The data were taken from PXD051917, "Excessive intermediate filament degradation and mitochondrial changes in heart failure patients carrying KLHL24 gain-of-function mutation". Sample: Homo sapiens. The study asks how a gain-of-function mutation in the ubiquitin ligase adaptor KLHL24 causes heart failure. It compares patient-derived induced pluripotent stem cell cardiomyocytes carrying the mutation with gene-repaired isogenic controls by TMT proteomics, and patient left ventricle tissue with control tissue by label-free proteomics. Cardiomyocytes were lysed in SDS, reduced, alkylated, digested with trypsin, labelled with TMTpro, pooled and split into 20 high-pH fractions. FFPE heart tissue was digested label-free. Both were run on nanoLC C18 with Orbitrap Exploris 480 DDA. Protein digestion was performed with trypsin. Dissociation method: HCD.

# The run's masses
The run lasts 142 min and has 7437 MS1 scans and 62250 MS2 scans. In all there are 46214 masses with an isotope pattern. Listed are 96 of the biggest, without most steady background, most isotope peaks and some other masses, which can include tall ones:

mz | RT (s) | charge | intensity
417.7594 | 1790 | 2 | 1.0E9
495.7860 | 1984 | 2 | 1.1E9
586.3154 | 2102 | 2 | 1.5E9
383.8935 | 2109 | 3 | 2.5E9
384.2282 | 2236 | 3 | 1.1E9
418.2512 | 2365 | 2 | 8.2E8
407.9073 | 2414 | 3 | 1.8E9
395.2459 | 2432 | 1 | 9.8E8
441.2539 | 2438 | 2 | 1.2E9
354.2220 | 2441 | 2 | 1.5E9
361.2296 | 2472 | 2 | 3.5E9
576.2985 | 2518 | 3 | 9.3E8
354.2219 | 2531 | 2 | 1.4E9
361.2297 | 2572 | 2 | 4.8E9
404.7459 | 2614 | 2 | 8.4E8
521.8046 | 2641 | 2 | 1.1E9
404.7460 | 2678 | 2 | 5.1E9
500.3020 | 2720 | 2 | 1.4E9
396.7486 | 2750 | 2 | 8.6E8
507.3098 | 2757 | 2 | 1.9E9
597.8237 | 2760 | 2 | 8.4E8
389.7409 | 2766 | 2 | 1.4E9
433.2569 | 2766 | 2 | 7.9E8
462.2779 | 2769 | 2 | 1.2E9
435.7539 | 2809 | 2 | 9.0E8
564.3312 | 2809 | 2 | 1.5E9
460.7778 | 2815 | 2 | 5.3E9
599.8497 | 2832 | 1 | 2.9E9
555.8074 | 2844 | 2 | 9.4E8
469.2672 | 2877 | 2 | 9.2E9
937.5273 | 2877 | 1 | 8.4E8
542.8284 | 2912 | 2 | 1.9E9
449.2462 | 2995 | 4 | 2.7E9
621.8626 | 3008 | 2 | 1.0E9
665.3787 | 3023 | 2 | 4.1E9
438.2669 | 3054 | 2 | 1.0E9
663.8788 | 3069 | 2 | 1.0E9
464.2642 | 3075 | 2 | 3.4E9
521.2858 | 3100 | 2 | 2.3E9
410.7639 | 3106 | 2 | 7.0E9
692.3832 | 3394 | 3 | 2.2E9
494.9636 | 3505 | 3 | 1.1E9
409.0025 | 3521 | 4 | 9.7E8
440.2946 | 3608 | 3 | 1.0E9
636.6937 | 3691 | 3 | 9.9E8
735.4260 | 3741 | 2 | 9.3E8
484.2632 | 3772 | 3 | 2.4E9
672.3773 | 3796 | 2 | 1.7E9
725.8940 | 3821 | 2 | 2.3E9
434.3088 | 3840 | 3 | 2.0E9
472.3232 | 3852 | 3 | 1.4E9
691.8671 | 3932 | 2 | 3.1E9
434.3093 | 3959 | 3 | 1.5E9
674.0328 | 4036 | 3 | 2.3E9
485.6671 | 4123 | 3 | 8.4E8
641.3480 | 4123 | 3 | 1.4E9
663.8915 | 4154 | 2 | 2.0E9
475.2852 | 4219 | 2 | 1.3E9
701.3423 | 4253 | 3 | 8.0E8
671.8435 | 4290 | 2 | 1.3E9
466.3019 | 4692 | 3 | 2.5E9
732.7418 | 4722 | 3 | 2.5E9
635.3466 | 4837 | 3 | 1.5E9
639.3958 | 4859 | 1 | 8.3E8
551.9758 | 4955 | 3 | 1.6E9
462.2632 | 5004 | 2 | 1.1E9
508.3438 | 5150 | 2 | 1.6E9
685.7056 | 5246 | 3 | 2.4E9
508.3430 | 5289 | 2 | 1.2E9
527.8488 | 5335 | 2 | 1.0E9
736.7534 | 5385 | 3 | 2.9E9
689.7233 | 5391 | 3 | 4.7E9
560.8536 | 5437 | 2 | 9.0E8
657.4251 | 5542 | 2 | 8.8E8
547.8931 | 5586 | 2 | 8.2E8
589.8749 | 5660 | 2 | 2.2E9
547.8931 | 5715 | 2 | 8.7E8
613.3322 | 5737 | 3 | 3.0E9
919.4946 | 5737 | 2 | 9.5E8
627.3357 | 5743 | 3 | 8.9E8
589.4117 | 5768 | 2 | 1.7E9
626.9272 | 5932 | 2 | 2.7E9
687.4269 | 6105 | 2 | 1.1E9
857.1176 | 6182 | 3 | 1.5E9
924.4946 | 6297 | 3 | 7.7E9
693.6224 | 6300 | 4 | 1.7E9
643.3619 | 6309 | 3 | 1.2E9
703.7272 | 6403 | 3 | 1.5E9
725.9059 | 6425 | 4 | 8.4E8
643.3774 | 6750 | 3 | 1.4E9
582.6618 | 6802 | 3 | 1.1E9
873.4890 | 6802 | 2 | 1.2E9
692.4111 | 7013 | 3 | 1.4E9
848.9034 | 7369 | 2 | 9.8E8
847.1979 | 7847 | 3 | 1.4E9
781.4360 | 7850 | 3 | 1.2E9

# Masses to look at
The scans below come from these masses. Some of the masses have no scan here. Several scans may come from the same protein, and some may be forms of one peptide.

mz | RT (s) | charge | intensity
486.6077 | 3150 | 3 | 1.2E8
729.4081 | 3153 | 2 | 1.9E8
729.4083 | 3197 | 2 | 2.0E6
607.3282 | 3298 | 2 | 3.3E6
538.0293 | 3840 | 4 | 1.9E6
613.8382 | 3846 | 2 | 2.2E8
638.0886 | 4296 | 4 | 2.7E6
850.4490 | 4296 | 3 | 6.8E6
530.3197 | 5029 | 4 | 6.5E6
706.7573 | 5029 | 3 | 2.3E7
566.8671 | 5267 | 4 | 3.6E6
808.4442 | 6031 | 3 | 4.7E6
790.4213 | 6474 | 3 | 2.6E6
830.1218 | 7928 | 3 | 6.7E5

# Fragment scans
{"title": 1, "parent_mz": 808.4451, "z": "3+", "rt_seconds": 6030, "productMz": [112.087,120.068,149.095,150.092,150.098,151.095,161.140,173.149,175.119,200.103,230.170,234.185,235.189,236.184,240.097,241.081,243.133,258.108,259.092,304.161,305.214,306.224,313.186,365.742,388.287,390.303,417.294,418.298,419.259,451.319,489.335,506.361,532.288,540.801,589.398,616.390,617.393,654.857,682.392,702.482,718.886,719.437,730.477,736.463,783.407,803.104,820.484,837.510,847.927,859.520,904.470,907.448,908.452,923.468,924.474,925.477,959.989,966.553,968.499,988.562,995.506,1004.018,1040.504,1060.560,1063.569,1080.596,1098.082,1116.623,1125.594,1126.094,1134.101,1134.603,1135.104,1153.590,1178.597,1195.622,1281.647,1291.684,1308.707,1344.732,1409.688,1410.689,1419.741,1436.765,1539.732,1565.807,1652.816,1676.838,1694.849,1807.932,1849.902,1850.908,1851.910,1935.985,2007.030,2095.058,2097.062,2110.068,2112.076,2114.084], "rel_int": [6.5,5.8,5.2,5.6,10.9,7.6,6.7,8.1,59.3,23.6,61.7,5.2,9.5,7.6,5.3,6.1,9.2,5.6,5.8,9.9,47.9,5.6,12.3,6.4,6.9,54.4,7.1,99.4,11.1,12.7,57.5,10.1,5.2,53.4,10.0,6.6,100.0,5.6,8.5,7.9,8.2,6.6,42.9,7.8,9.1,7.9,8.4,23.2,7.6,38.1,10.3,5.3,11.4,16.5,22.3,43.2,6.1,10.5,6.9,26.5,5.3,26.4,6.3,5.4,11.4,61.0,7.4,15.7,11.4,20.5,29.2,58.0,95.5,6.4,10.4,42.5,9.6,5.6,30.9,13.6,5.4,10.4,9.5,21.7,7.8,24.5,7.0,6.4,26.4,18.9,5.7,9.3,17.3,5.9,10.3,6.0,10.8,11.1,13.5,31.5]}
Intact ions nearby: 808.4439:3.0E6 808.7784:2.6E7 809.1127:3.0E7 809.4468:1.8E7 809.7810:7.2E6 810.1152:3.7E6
Identified fragments: nothing assigned
Rank 1: no peptide assigned
Part of the spectrum fits: [+304.2071]-IAQLEEQLDNETK[+304.2071]ER (3+), giving 175.119 (y1); 304.161 (y2); 489.335 (b2); 617.393 (b3); 730.477 (b4); 736.463 (y3); 837.510 (y4); 859.520 (b5); 966.553 (y5); 988.562 (b6); 1080.596 (y6); 1116.623 (b7); 1195.622 (y7); 1308.707 (y8); 1344.732 (b9); 1436.765 (y9); 1565.807 (y10); 1694.849 (y11); 1807.932 (y12); 1935.985 (y13); 2007.030 (y14)

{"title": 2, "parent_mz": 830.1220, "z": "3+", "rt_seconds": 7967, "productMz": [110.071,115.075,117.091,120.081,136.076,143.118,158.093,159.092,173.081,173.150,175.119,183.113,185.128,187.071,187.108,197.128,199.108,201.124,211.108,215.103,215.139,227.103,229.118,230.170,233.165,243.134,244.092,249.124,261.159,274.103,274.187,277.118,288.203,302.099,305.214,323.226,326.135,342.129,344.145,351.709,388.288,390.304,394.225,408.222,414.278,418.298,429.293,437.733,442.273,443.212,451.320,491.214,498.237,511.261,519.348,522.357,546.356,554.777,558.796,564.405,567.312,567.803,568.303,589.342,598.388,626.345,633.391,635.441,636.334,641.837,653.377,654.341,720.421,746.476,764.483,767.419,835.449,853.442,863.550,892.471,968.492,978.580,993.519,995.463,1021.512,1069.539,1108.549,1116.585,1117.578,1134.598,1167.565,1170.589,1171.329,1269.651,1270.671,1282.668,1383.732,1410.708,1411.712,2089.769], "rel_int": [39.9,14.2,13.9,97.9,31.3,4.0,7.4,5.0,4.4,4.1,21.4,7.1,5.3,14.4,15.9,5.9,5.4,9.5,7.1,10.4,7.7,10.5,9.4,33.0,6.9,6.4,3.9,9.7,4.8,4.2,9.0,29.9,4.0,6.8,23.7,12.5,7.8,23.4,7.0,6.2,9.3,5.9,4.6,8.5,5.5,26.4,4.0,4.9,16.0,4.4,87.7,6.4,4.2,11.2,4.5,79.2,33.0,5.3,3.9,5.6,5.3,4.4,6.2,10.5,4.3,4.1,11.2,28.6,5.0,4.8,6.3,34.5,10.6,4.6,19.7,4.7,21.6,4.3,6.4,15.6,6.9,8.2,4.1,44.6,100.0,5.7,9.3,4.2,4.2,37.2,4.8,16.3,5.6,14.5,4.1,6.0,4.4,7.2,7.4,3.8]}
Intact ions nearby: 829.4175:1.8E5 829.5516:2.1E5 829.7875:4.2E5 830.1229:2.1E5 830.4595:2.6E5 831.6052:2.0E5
Identified fragments: nothing assigned
Rank 1: no confident match
Part of the spectrum fits: [+304.2071]-LQSSDGEIFEVDVEIAK[+304.2071] (3+), giving 451.320 (y1); 522.357 (y2); 546.356 (b2); 633.391 (b3); 635.441 (y3); 720.421 (b4); 764.483 (y4); 835.449 (b5); 863.550 (y5); 892.471 (b6); 978.580 (y6); 1021.512 (b7); 1134.598 (b8); 1410.708 (b10)

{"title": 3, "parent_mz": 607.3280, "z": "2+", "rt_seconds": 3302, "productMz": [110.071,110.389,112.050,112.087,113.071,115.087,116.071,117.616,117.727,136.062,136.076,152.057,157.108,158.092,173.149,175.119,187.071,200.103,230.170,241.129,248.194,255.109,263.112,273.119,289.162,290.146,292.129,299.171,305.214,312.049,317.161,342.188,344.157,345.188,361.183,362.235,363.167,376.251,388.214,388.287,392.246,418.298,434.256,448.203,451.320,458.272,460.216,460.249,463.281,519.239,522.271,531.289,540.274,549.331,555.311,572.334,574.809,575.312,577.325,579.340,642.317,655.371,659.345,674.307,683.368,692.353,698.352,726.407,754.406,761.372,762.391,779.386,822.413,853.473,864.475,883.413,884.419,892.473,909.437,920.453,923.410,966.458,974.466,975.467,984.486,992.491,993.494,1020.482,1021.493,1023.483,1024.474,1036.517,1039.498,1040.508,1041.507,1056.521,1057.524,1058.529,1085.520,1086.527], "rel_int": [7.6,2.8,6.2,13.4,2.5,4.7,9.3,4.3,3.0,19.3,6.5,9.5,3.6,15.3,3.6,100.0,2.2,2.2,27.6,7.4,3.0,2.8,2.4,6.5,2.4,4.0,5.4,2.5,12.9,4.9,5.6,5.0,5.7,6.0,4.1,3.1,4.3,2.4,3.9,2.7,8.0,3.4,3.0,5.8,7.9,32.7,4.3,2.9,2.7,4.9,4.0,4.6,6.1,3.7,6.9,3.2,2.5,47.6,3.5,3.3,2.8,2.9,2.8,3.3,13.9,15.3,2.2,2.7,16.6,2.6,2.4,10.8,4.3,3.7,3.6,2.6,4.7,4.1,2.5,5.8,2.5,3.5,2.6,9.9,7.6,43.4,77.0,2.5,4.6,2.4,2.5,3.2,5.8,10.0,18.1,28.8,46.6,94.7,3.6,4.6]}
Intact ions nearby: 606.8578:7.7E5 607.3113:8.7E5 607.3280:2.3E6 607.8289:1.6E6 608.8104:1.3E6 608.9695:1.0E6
Identified fragments: 175.119 (y1); 290.146 (y2); 361.183 (y3); 460.249 (y4); 531.289 (y5); 659.345 (y6); 822.413 (y7); 392.246 (b1); 555.311 (b2); 683.368 (b3); 754.406 (b4); 853.473 (b5); 157.108 (y1-H2O); 158.092 (y1-NH3); 273.119 (y2-NH3); 344.157 (y3-NH3); 642.317 (y6-NH3); 655.371 (a3); 726.407 (a4); 299.171 (int QAV); 363.167 (int YQA); 112.087 (imm. R-NH3); 136.076 (imm. Y); 305.214 (intact tag)
Rank 1: [+304.2071]-SYQAVADR
Confidence: almost certain, 99%
Other possibilities: none close
Source protein: Cytosolic endo-beta-N-acetylglucosaminidase (ENGASE, Q8NFI3)

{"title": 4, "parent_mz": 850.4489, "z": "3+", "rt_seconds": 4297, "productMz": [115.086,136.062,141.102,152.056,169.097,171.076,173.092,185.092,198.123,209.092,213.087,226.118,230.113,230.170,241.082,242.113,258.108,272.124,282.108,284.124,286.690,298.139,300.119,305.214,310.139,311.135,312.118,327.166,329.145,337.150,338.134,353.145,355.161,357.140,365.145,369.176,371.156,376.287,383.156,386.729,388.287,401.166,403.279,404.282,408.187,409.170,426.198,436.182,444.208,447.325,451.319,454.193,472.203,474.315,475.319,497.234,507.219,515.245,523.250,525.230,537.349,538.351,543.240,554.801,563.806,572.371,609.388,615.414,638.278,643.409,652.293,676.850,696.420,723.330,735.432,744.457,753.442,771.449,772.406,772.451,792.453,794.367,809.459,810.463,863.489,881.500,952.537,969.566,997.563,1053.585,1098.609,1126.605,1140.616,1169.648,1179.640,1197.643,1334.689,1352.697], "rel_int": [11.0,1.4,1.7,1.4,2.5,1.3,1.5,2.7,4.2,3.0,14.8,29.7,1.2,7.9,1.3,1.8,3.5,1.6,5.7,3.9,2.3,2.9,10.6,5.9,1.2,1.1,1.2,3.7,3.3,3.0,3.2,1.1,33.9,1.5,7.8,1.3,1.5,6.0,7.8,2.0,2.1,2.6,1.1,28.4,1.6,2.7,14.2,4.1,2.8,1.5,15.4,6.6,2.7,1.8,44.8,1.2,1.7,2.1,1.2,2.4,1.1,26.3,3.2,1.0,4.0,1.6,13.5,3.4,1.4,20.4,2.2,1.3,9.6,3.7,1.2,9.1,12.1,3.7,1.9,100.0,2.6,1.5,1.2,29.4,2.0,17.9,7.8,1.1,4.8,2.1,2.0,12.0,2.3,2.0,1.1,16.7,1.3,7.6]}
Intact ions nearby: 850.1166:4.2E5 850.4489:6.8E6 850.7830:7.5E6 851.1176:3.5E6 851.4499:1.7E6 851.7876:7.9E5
Identified fragments: 451.319 (y1); 538.351 (y2); 609.388 (y3); 696.420 (y4); 753.442 (y5); 810.463 (y6); 881.500 (y7); 952.537 (y8); 1053.585 (y9); 1140.616 (y10); 1352.697 (y12); 676.850 (y12^2); 404.282 (b1); 475.319 (b2); 572.371 (b3); 643.409 (b4); 772.451 (b5); 997.563 (b7); 1126.605 (b8); 1197.643 (b9); 735.432 (y5-H2O); 792.453 (y6-H2O); 863.489 (y7-H2O); 1334.689 (y12-H2O); 1179.640 (b9-H2O); 376.287 (a1); 447.325 (a2); 615.414 (a4); 744.457 (a5); 969.566 (a7); 1098.609 (a8); 1169.648 (a9); 141.102 (int AP-CO); 169.097 (int AP); 173.092 (int TA); 185.092 (int PD-CO); 198.123 (int PQ-CO); 213.087 (int PD); 226.118 (int PQ); 230.113 (int QE-CO); 258.108 (int QE); 282.108 (int PDS-H2O); 284.124 (int APD); 298.139 (int PAE); 300.119 (int PDS); 311.135 (int QEA-H2O); 329.145 (int QEA); 337.150 (int EPQ-H2O); 355.161 (int EPQ); 369.176 (int APAE); 371.156 (int APDS); 401.166 (int PDST); 426.198 (int AEPQ); 472.203 (int PDSTA); 523.250 (int PAEPQ); 543.240 (int PDSTAA); 638.278 (int PQEAPD); 652.293 (int PAEPQE); 305.214 (intact tag)
Rank 1: [+304.2071]-VAPAEPQEAPDSTAAGGSASK[+304.2071]
Confidence: almost certain, 99%
Other possibilities: none close
Source protein: Triokinase/FMN cyclase (TKFC, Q3LXA3)

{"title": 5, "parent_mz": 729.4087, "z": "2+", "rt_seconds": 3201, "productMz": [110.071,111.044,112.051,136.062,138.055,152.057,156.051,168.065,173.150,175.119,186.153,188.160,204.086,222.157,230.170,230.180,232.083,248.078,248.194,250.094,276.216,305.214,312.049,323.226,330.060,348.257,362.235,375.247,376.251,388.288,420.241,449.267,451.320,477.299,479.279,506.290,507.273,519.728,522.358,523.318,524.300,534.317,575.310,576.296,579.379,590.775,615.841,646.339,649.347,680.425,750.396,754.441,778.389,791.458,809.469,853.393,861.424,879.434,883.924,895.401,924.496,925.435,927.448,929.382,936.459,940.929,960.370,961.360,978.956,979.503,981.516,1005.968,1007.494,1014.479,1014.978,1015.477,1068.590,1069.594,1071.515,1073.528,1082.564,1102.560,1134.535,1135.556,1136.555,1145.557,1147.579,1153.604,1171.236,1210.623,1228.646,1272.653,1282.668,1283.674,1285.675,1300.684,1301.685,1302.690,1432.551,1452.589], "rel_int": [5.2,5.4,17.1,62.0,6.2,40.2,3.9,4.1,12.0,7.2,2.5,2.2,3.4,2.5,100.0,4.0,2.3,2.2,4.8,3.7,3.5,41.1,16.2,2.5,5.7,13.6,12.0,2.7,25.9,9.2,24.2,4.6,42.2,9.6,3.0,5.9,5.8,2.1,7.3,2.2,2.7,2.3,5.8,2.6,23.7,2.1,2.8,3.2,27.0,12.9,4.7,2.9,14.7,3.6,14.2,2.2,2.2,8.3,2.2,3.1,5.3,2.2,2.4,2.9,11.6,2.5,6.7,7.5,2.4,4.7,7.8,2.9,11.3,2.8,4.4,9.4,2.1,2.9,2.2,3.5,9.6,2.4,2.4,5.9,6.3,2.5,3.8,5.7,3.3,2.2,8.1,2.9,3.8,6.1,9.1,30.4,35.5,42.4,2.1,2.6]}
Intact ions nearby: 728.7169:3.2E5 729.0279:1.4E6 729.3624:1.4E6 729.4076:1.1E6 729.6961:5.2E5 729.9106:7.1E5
Identified fragments: 451.320 (y1); 522.358 (y2); 579.379 (y3); 680.425 (y4); 809.469 (y5); 924.496 (y6); 981.516 (y7); 1082.564 (y8); 376.251 (b1); 477.299 (b2); 534.317 (b3); 649.347 (b4); 778.389 (b5); 879.434 (b6); 936.459 (b7); 1007.494 (b8); 791.458 (y5-H2O); 861.424 (b6-H2O); 348.257 (a1); 750.396 (a5); 979.503 (a8); 305.214 (intact tag)
Rank 1: [+304.2071]-ATGDETGAK[+304.2071]
Confidence: almost certain, 99%
Other possibilities: none close
Source protein: Small ribosomal subunit protein eS1 (RPS3A, P61247)

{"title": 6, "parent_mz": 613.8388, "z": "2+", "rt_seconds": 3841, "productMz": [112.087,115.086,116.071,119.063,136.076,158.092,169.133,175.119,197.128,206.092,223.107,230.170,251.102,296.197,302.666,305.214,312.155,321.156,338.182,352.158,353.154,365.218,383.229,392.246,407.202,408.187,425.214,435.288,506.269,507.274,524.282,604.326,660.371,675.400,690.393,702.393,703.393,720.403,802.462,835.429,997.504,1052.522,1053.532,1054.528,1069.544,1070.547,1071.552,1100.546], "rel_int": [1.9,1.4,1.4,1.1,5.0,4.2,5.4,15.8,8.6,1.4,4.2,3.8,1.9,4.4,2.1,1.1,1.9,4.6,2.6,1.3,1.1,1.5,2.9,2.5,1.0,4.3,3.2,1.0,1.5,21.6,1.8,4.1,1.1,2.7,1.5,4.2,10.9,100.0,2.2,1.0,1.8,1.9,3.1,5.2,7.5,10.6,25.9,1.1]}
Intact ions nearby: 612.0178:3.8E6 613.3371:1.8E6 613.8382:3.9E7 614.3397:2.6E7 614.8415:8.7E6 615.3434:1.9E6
Identified fragments: 175.119 (y1); 338.182 (y2); 425.214 (y3); 524.282 (y4); 720.403 (y6); 835.429 (y7); 392.246 (b1); 507.274 (b2); 604.326 (b3); 703.393 (b4); 802.462 (b5); 158.092 (y1-NH3); 321.156 (y2-NH3); 407.202 (y3-H2O); 408.187 (y3-NH3); 506.269 (y4-H2O); 702.393 (y6-H2O); 675.400 (a4); 169.133 (int PV-CO); 197.128 (int PV); 223.107 (int SY-CO); 251.102 (int SY); 296.197 (int PVV); 312.155 (int DPV); 383.229 (int PVVS); 112.087 (imm. R-NH3); 136.076 (imm. Y); 305.214 (intact tag)
Rank 1: [+304.2071]-SDPVVSYR
Confidence: almost certain, 99%
Other possibilities: none close
Source protein: Elongation factor 2 (EEF2, P13639)

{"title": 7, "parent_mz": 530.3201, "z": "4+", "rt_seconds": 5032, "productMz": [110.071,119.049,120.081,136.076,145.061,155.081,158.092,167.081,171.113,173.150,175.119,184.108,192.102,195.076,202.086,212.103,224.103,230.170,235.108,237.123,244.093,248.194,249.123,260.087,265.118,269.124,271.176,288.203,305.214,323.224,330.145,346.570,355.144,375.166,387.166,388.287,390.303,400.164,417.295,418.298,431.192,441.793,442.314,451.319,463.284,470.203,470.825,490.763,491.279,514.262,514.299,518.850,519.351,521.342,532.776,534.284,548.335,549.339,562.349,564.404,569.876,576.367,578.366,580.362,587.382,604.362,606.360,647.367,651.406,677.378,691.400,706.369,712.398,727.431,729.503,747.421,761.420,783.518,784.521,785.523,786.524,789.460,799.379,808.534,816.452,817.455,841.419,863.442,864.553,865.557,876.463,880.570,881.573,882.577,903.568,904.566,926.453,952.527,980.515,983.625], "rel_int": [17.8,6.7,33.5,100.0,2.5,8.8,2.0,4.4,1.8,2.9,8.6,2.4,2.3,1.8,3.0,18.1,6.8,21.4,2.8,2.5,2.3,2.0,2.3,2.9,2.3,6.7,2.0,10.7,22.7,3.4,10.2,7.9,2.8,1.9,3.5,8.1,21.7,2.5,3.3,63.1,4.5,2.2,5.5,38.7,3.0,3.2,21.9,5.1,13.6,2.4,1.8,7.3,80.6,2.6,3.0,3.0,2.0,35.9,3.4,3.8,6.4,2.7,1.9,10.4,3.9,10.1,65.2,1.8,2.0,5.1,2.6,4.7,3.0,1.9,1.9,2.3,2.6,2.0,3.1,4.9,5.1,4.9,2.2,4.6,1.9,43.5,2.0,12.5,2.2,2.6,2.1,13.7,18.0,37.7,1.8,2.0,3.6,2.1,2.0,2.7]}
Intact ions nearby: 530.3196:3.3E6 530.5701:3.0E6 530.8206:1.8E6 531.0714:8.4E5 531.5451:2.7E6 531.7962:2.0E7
Identified fragments: 451.319 (y1); 442.314 (y2^2); 470.825 (y3^2); 519.351 (y4^2); 346.570 (y4^3); 569.876 (y5^2); 651.406 (y6^2); 418.298 (b1); 549.339 (b2); 606.360 (b3); 817.455 (b5); 980.515 (b6); 390.303 (a1); 521.342 (a2); 578.366 (a3); 789.460 (a5); 952.527 (a6); 155.081 (int GP); 184.108 (int PN-CO); 212.103 (int PN); 237.123 (int YT-CO); 265.118 (int YT); 269.124 (int GPN); 375.166 (int PNY); 400.164 (int MGPN); 587.382 (int PGK[+304.2071]); 136.076 (imm. Y); 305.214 (intact tag)
Rank 1: [+304.2071]-IMGPNYTPGK[+304.2071]K[+304.2071]
Confidence: almost certain, 99%
Other possibilities: none close
Source protein: Elongation factor 2 (EEF2, P13639)

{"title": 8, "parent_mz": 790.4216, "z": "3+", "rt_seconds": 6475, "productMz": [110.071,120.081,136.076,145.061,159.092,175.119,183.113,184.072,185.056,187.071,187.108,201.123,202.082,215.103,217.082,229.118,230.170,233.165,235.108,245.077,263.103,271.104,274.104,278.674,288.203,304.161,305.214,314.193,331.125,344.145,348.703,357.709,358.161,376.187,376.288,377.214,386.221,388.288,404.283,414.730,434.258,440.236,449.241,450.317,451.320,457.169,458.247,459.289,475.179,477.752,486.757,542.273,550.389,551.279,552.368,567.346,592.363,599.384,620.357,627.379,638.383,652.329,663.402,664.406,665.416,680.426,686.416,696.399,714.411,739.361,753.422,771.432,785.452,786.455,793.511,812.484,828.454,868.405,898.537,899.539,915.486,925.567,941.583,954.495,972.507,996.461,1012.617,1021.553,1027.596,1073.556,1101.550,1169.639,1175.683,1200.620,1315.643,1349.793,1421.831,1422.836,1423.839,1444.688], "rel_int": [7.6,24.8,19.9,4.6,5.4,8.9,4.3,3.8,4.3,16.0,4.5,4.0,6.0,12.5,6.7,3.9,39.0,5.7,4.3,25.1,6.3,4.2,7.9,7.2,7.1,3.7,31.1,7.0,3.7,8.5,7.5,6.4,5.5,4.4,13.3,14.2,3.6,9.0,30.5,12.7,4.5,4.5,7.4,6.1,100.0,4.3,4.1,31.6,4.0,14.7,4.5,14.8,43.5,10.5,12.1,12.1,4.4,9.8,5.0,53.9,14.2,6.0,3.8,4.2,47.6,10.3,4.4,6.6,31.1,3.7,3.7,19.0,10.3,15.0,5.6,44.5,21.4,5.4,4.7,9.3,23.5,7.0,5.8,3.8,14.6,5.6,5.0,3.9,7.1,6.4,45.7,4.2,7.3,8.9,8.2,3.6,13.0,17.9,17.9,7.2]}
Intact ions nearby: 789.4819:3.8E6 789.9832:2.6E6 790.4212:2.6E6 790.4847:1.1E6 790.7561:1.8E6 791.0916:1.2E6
Identified fragments: nothing assigned
Rank 1: unknown

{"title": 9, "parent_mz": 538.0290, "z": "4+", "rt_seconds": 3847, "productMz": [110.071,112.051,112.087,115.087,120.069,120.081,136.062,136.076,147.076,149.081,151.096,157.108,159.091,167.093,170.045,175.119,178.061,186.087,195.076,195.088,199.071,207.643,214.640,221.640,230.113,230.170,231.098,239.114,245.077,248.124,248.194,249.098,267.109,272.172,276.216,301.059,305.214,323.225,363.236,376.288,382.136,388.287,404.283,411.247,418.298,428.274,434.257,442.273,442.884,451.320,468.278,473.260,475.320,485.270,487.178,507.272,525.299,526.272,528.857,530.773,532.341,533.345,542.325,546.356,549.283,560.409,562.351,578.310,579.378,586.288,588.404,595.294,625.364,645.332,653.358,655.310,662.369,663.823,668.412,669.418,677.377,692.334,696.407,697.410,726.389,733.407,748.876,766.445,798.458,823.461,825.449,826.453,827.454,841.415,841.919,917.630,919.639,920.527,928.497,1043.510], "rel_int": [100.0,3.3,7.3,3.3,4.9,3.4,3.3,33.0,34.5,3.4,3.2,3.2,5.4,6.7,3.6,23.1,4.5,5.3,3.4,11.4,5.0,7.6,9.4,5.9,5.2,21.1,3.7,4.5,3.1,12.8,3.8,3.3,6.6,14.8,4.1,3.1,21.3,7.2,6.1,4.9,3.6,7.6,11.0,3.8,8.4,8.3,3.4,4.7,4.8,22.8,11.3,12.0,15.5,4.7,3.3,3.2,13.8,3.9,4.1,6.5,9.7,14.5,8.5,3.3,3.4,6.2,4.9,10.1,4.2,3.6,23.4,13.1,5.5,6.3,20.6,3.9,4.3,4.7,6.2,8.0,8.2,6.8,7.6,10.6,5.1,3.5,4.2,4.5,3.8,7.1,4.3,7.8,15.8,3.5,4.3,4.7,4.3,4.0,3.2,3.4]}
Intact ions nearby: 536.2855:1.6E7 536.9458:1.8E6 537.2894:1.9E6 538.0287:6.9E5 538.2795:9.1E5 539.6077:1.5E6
Identified fragments: 175.119 (y1); 272.172 (y2); 428.274 (y3); 214.640 (y3^2); 473.260 (y8^2); 530.773 (y9^2); 595.294 (y10^2); 663.823 (y11^2); 442.884 (y11^3); 692.334 (y12^2); 748.876 (y13^2); 841.415 (y15^2); 468.278 (b1); 525.299 (b2); 653.358 (b3); 766.445 (b4); 823.461 (b5); 157.108 (y1-H2O); 411.247 (y3-NH3); 526.272 (y4-NH3); 726.389 (y6-NH3); 826.453 (y7-H2O); 1043.510 (y9-NH3); 586.288 (y10-H2O^2); 655.310 (y11-NH3^2); 625.364 (a3); 382.136 (int HED); 110.071 (imm. H); 112.087 (imm. R-NH3); 136.076 (imm. Y); 305.214 (intact tag); 841.919 (y15^2 isotope)
Rank 1: [+304.2071]-YGQLGHEDTTSLDRPR
Confidence: almost certain, 99%
Other possibilities: none close
Source protein: RCC1 domain-containing protein 1 (RCCD1, A6NED2)

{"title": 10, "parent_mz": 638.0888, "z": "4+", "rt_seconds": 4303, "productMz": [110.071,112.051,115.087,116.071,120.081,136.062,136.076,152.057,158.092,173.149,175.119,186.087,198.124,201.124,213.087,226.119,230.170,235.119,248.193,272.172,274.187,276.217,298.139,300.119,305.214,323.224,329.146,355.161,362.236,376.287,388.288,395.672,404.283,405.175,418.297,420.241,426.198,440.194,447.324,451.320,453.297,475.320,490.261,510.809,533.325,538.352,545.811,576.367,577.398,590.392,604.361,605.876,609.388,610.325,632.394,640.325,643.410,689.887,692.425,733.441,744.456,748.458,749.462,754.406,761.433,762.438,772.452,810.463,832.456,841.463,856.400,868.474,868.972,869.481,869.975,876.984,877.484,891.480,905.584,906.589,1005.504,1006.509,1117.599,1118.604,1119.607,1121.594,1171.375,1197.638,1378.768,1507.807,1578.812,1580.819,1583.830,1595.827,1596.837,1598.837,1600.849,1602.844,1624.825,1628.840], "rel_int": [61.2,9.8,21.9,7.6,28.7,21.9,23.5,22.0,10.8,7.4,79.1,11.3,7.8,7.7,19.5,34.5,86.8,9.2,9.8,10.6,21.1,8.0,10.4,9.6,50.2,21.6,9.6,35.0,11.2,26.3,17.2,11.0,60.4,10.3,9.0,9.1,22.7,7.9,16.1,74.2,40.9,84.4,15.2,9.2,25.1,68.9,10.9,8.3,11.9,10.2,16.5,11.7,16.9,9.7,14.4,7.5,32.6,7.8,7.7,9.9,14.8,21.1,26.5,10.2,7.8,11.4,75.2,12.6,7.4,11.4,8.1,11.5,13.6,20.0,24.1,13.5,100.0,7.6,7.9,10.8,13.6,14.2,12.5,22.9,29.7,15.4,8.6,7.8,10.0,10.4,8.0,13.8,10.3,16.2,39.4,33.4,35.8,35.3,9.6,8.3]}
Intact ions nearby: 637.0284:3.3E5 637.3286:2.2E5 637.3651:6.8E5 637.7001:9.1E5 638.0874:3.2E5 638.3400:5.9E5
Same neutral mass as scan 4, at another charge and at about the same time. Shared peaks include scan 4's b2, b4, b5, b9, y1, y2, y3 and y6.
Identified fragments: 451.320 (y1); 538.352 (y2); 609.388 (y3); 810.463 (y6); 404.283 (b1); 475.320 (b2); 643.410 (b4); 772.452 (b5); 1197.638 (b9); 376.287 (a1); 447.324 (a2); 744.456 (a5); 186.087 (int AGG); 298.139 (int PAE); 300.119 (int PDS); 329.146 (int QEA); 355.161 (int EPQ); 426.198 (int AEPQ); 305.214 (intact tag)
Rank 1: [+304.2071]-VAPAEPQEAPDSTAAGGSASK[+304.2071]
Confidence: highly likely, 90%
Other possibilities: none close
Source protein: Triokinase/FMN cyclase (TKFC, Q3LXA3)

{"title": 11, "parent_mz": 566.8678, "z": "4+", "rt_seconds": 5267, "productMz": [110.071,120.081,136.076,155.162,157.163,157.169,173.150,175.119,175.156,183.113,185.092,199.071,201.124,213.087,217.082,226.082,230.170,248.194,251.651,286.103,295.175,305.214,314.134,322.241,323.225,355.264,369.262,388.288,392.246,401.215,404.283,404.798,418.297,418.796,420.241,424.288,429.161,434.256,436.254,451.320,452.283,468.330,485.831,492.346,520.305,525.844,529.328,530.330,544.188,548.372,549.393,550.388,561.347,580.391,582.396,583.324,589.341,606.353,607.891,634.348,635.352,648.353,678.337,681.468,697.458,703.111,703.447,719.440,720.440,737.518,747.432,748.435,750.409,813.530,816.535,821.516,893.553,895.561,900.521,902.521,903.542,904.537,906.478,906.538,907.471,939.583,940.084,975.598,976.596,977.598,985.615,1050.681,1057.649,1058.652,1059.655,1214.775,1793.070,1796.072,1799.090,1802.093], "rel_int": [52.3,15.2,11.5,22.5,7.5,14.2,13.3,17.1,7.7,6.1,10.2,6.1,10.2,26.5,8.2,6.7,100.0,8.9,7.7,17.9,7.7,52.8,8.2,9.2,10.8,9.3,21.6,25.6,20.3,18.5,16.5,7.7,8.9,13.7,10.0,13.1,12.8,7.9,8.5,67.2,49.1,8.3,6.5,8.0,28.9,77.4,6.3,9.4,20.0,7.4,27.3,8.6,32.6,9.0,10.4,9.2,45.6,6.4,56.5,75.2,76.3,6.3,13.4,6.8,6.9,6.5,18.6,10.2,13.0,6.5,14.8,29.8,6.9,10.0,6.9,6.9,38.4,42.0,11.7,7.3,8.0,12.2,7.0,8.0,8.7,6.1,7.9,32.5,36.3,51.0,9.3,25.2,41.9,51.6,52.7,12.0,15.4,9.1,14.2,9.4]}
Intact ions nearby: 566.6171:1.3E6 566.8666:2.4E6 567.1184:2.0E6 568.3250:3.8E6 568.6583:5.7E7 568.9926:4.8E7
Identified fragments: 451.320 (y1); 485.831 (y3^2); 1214.775 (y5); 607.891 (y5^2); 737.518 (b1); 369.262 (b1^2); 418.796 (b2^2); 468.330 (b3^2); 1050.681 (b4); 525.844 (b4^2); 120.081 (imm. F); 305.214 (intact tag)
Rank 1: [+304.2071]-K[+304.2071]VVDPFSK[+304.2071]K[+304.2071]
Confidence: almost certain, 99%
Other possibilities: none close
Source protein: Small ribosomal subunit protein eS1 (RPS3A, P61247)

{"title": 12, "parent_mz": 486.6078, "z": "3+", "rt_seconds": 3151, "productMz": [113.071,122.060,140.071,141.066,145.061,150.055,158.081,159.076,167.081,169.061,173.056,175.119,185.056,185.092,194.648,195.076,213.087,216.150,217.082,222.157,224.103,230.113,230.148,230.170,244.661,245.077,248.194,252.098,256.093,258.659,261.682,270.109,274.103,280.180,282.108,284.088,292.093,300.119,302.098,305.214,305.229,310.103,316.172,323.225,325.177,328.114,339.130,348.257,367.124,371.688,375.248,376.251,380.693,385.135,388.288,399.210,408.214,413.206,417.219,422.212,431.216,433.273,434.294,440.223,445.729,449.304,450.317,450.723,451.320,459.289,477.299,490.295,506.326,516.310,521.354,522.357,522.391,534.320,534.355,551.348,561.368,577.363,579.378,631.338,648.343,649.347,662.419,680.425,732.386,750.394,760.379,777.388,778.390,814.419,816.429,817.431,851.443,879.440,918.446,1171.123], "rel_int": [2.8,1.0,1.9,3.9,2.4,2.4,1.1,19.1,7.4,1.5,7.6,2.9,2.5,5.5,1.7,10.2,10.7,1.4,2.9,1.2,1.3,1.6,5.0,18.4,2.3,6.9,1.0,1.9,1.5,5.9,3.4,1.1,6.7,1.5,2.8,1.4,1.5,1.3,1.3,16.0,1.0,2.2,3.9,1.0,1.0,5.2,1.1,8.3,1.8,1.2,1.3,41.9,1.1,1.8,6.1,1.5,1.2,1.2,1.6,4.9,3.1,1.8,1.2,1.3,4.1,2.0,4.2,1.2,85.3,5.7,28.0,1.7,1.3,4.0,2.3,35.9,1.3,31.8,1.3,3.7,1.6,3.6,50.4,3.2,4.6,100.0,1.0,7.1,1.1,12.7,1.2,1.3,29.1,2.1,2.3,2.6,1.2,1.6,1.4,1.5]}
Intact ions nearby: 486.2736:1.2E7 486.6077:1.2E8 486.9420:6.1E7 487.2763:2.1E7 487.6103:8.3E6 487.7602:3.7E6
The same neutral mass as scan 5, in a different charge state. Recurring here: that scan's b3, b4, b5, b6, y1, y2, y3 and y4.
Identified fragments: 451.320 (y1); 522.357 (y2); 261.682 (y2^2); 579.378 (y3); 680.425 (y4); 376.251 (b1); 477.299 (b2); 534.320 (b3); 649.347 (b4); 778.390 (b5); 879.440 (b6); 434.294 (y1-NH3); 561.368 (y3-H2O); 662.419 (y4-H2O); 459.289 (b2-H2O); 516.310 (b3-H2O); 631.338 (b4-H2O); 760.379 (b5-H2O); 918.446 (b7-H2O); 348.257 (a1); 449.304 (a2); 506.326 (a3); 750.394 (a5); 851.443 (a6); 141.066 (int TG-H2O); 145.061 (int GD-CO); 159.076 (int TG); 173.056 (int GD); 217.082 (int DE-CO); 230.113 (int TGA); 245.077 (int DE); 256.093 (int TGD-H2O); 274.103 (int TGD); 284.088 (int GDE-H2O); 302.098 (int GDE); 305.214 (intact tag)
Rank 1: [+304.2071]-ATGDETGAK[+304.2071]
Confidence: almost certain, 99%
Other possibilities: none close
Source protein: Small ribosomal subunit protein eS1 (RPS3A, P61247)

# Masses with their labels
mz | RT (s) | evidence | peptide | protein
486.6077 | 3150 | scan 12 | [+304.2071]-ATGDETGAK[+304.2071] | RPS3A
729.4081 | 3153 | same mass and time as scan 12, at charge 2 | [+304.2071]-ATGDETGAK[+304.2071] | RPS3A
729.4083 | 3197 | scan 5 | [+304.2071]-ATGDETGAK[+304.2071] | RPS3A
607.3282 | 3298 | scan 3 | [+304.2071]-SYQAVADR | ENGASE
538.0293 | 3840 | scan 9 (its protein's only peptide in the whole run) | [+304.2071]-YGQLGHEDTTSLDRPR | RCCD1 (rests on one peptide)
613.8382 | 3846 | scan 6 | [+304.2071]-SDPVVSYR | EEF2
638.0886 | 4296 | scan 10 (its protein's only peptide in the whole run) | [+304.2071]-VAPAEPQEAPDSTAAGGSASK[+304.2071] | TKFC (rests on one peptide)
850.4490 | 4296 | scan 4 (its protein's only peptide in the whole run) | [+304.2071]-VAPAEPQEAPDSTAAGGSASK[+304.2071] | TKFC (rests on one peptide)
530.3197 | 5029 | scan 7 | [+304.2071]-IMGPNYTPGK[+304.2071]K[+304.2071] | EEF2
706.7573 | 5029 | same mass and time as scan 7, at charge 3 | [+304.2071]-IMGPNYTPGK[+304.2071]K[+304.2071] | EEF2
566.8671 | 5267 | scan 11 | [+304.2071]-K[+304.2071]VVDPFSK[+304.2071]K[+304.2071] | RPS3A
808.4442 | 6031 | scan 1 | no label | -
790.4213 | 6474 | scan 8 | no label | -
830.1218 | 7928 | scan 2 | no label | -

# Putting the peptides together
- Scans 5, 11 and 12: 2 peptides of Small ribosomal subunit protein eS1 (RPS3A, P61247). These scans cover residues 20-28 and 241-249 of its 264 residues.
- Scans 6 and 7: 2 peptides of Elongation factor 2 (EEF2, P13639). These scans cover residues 429-439 and 573-580 of its 858 residues.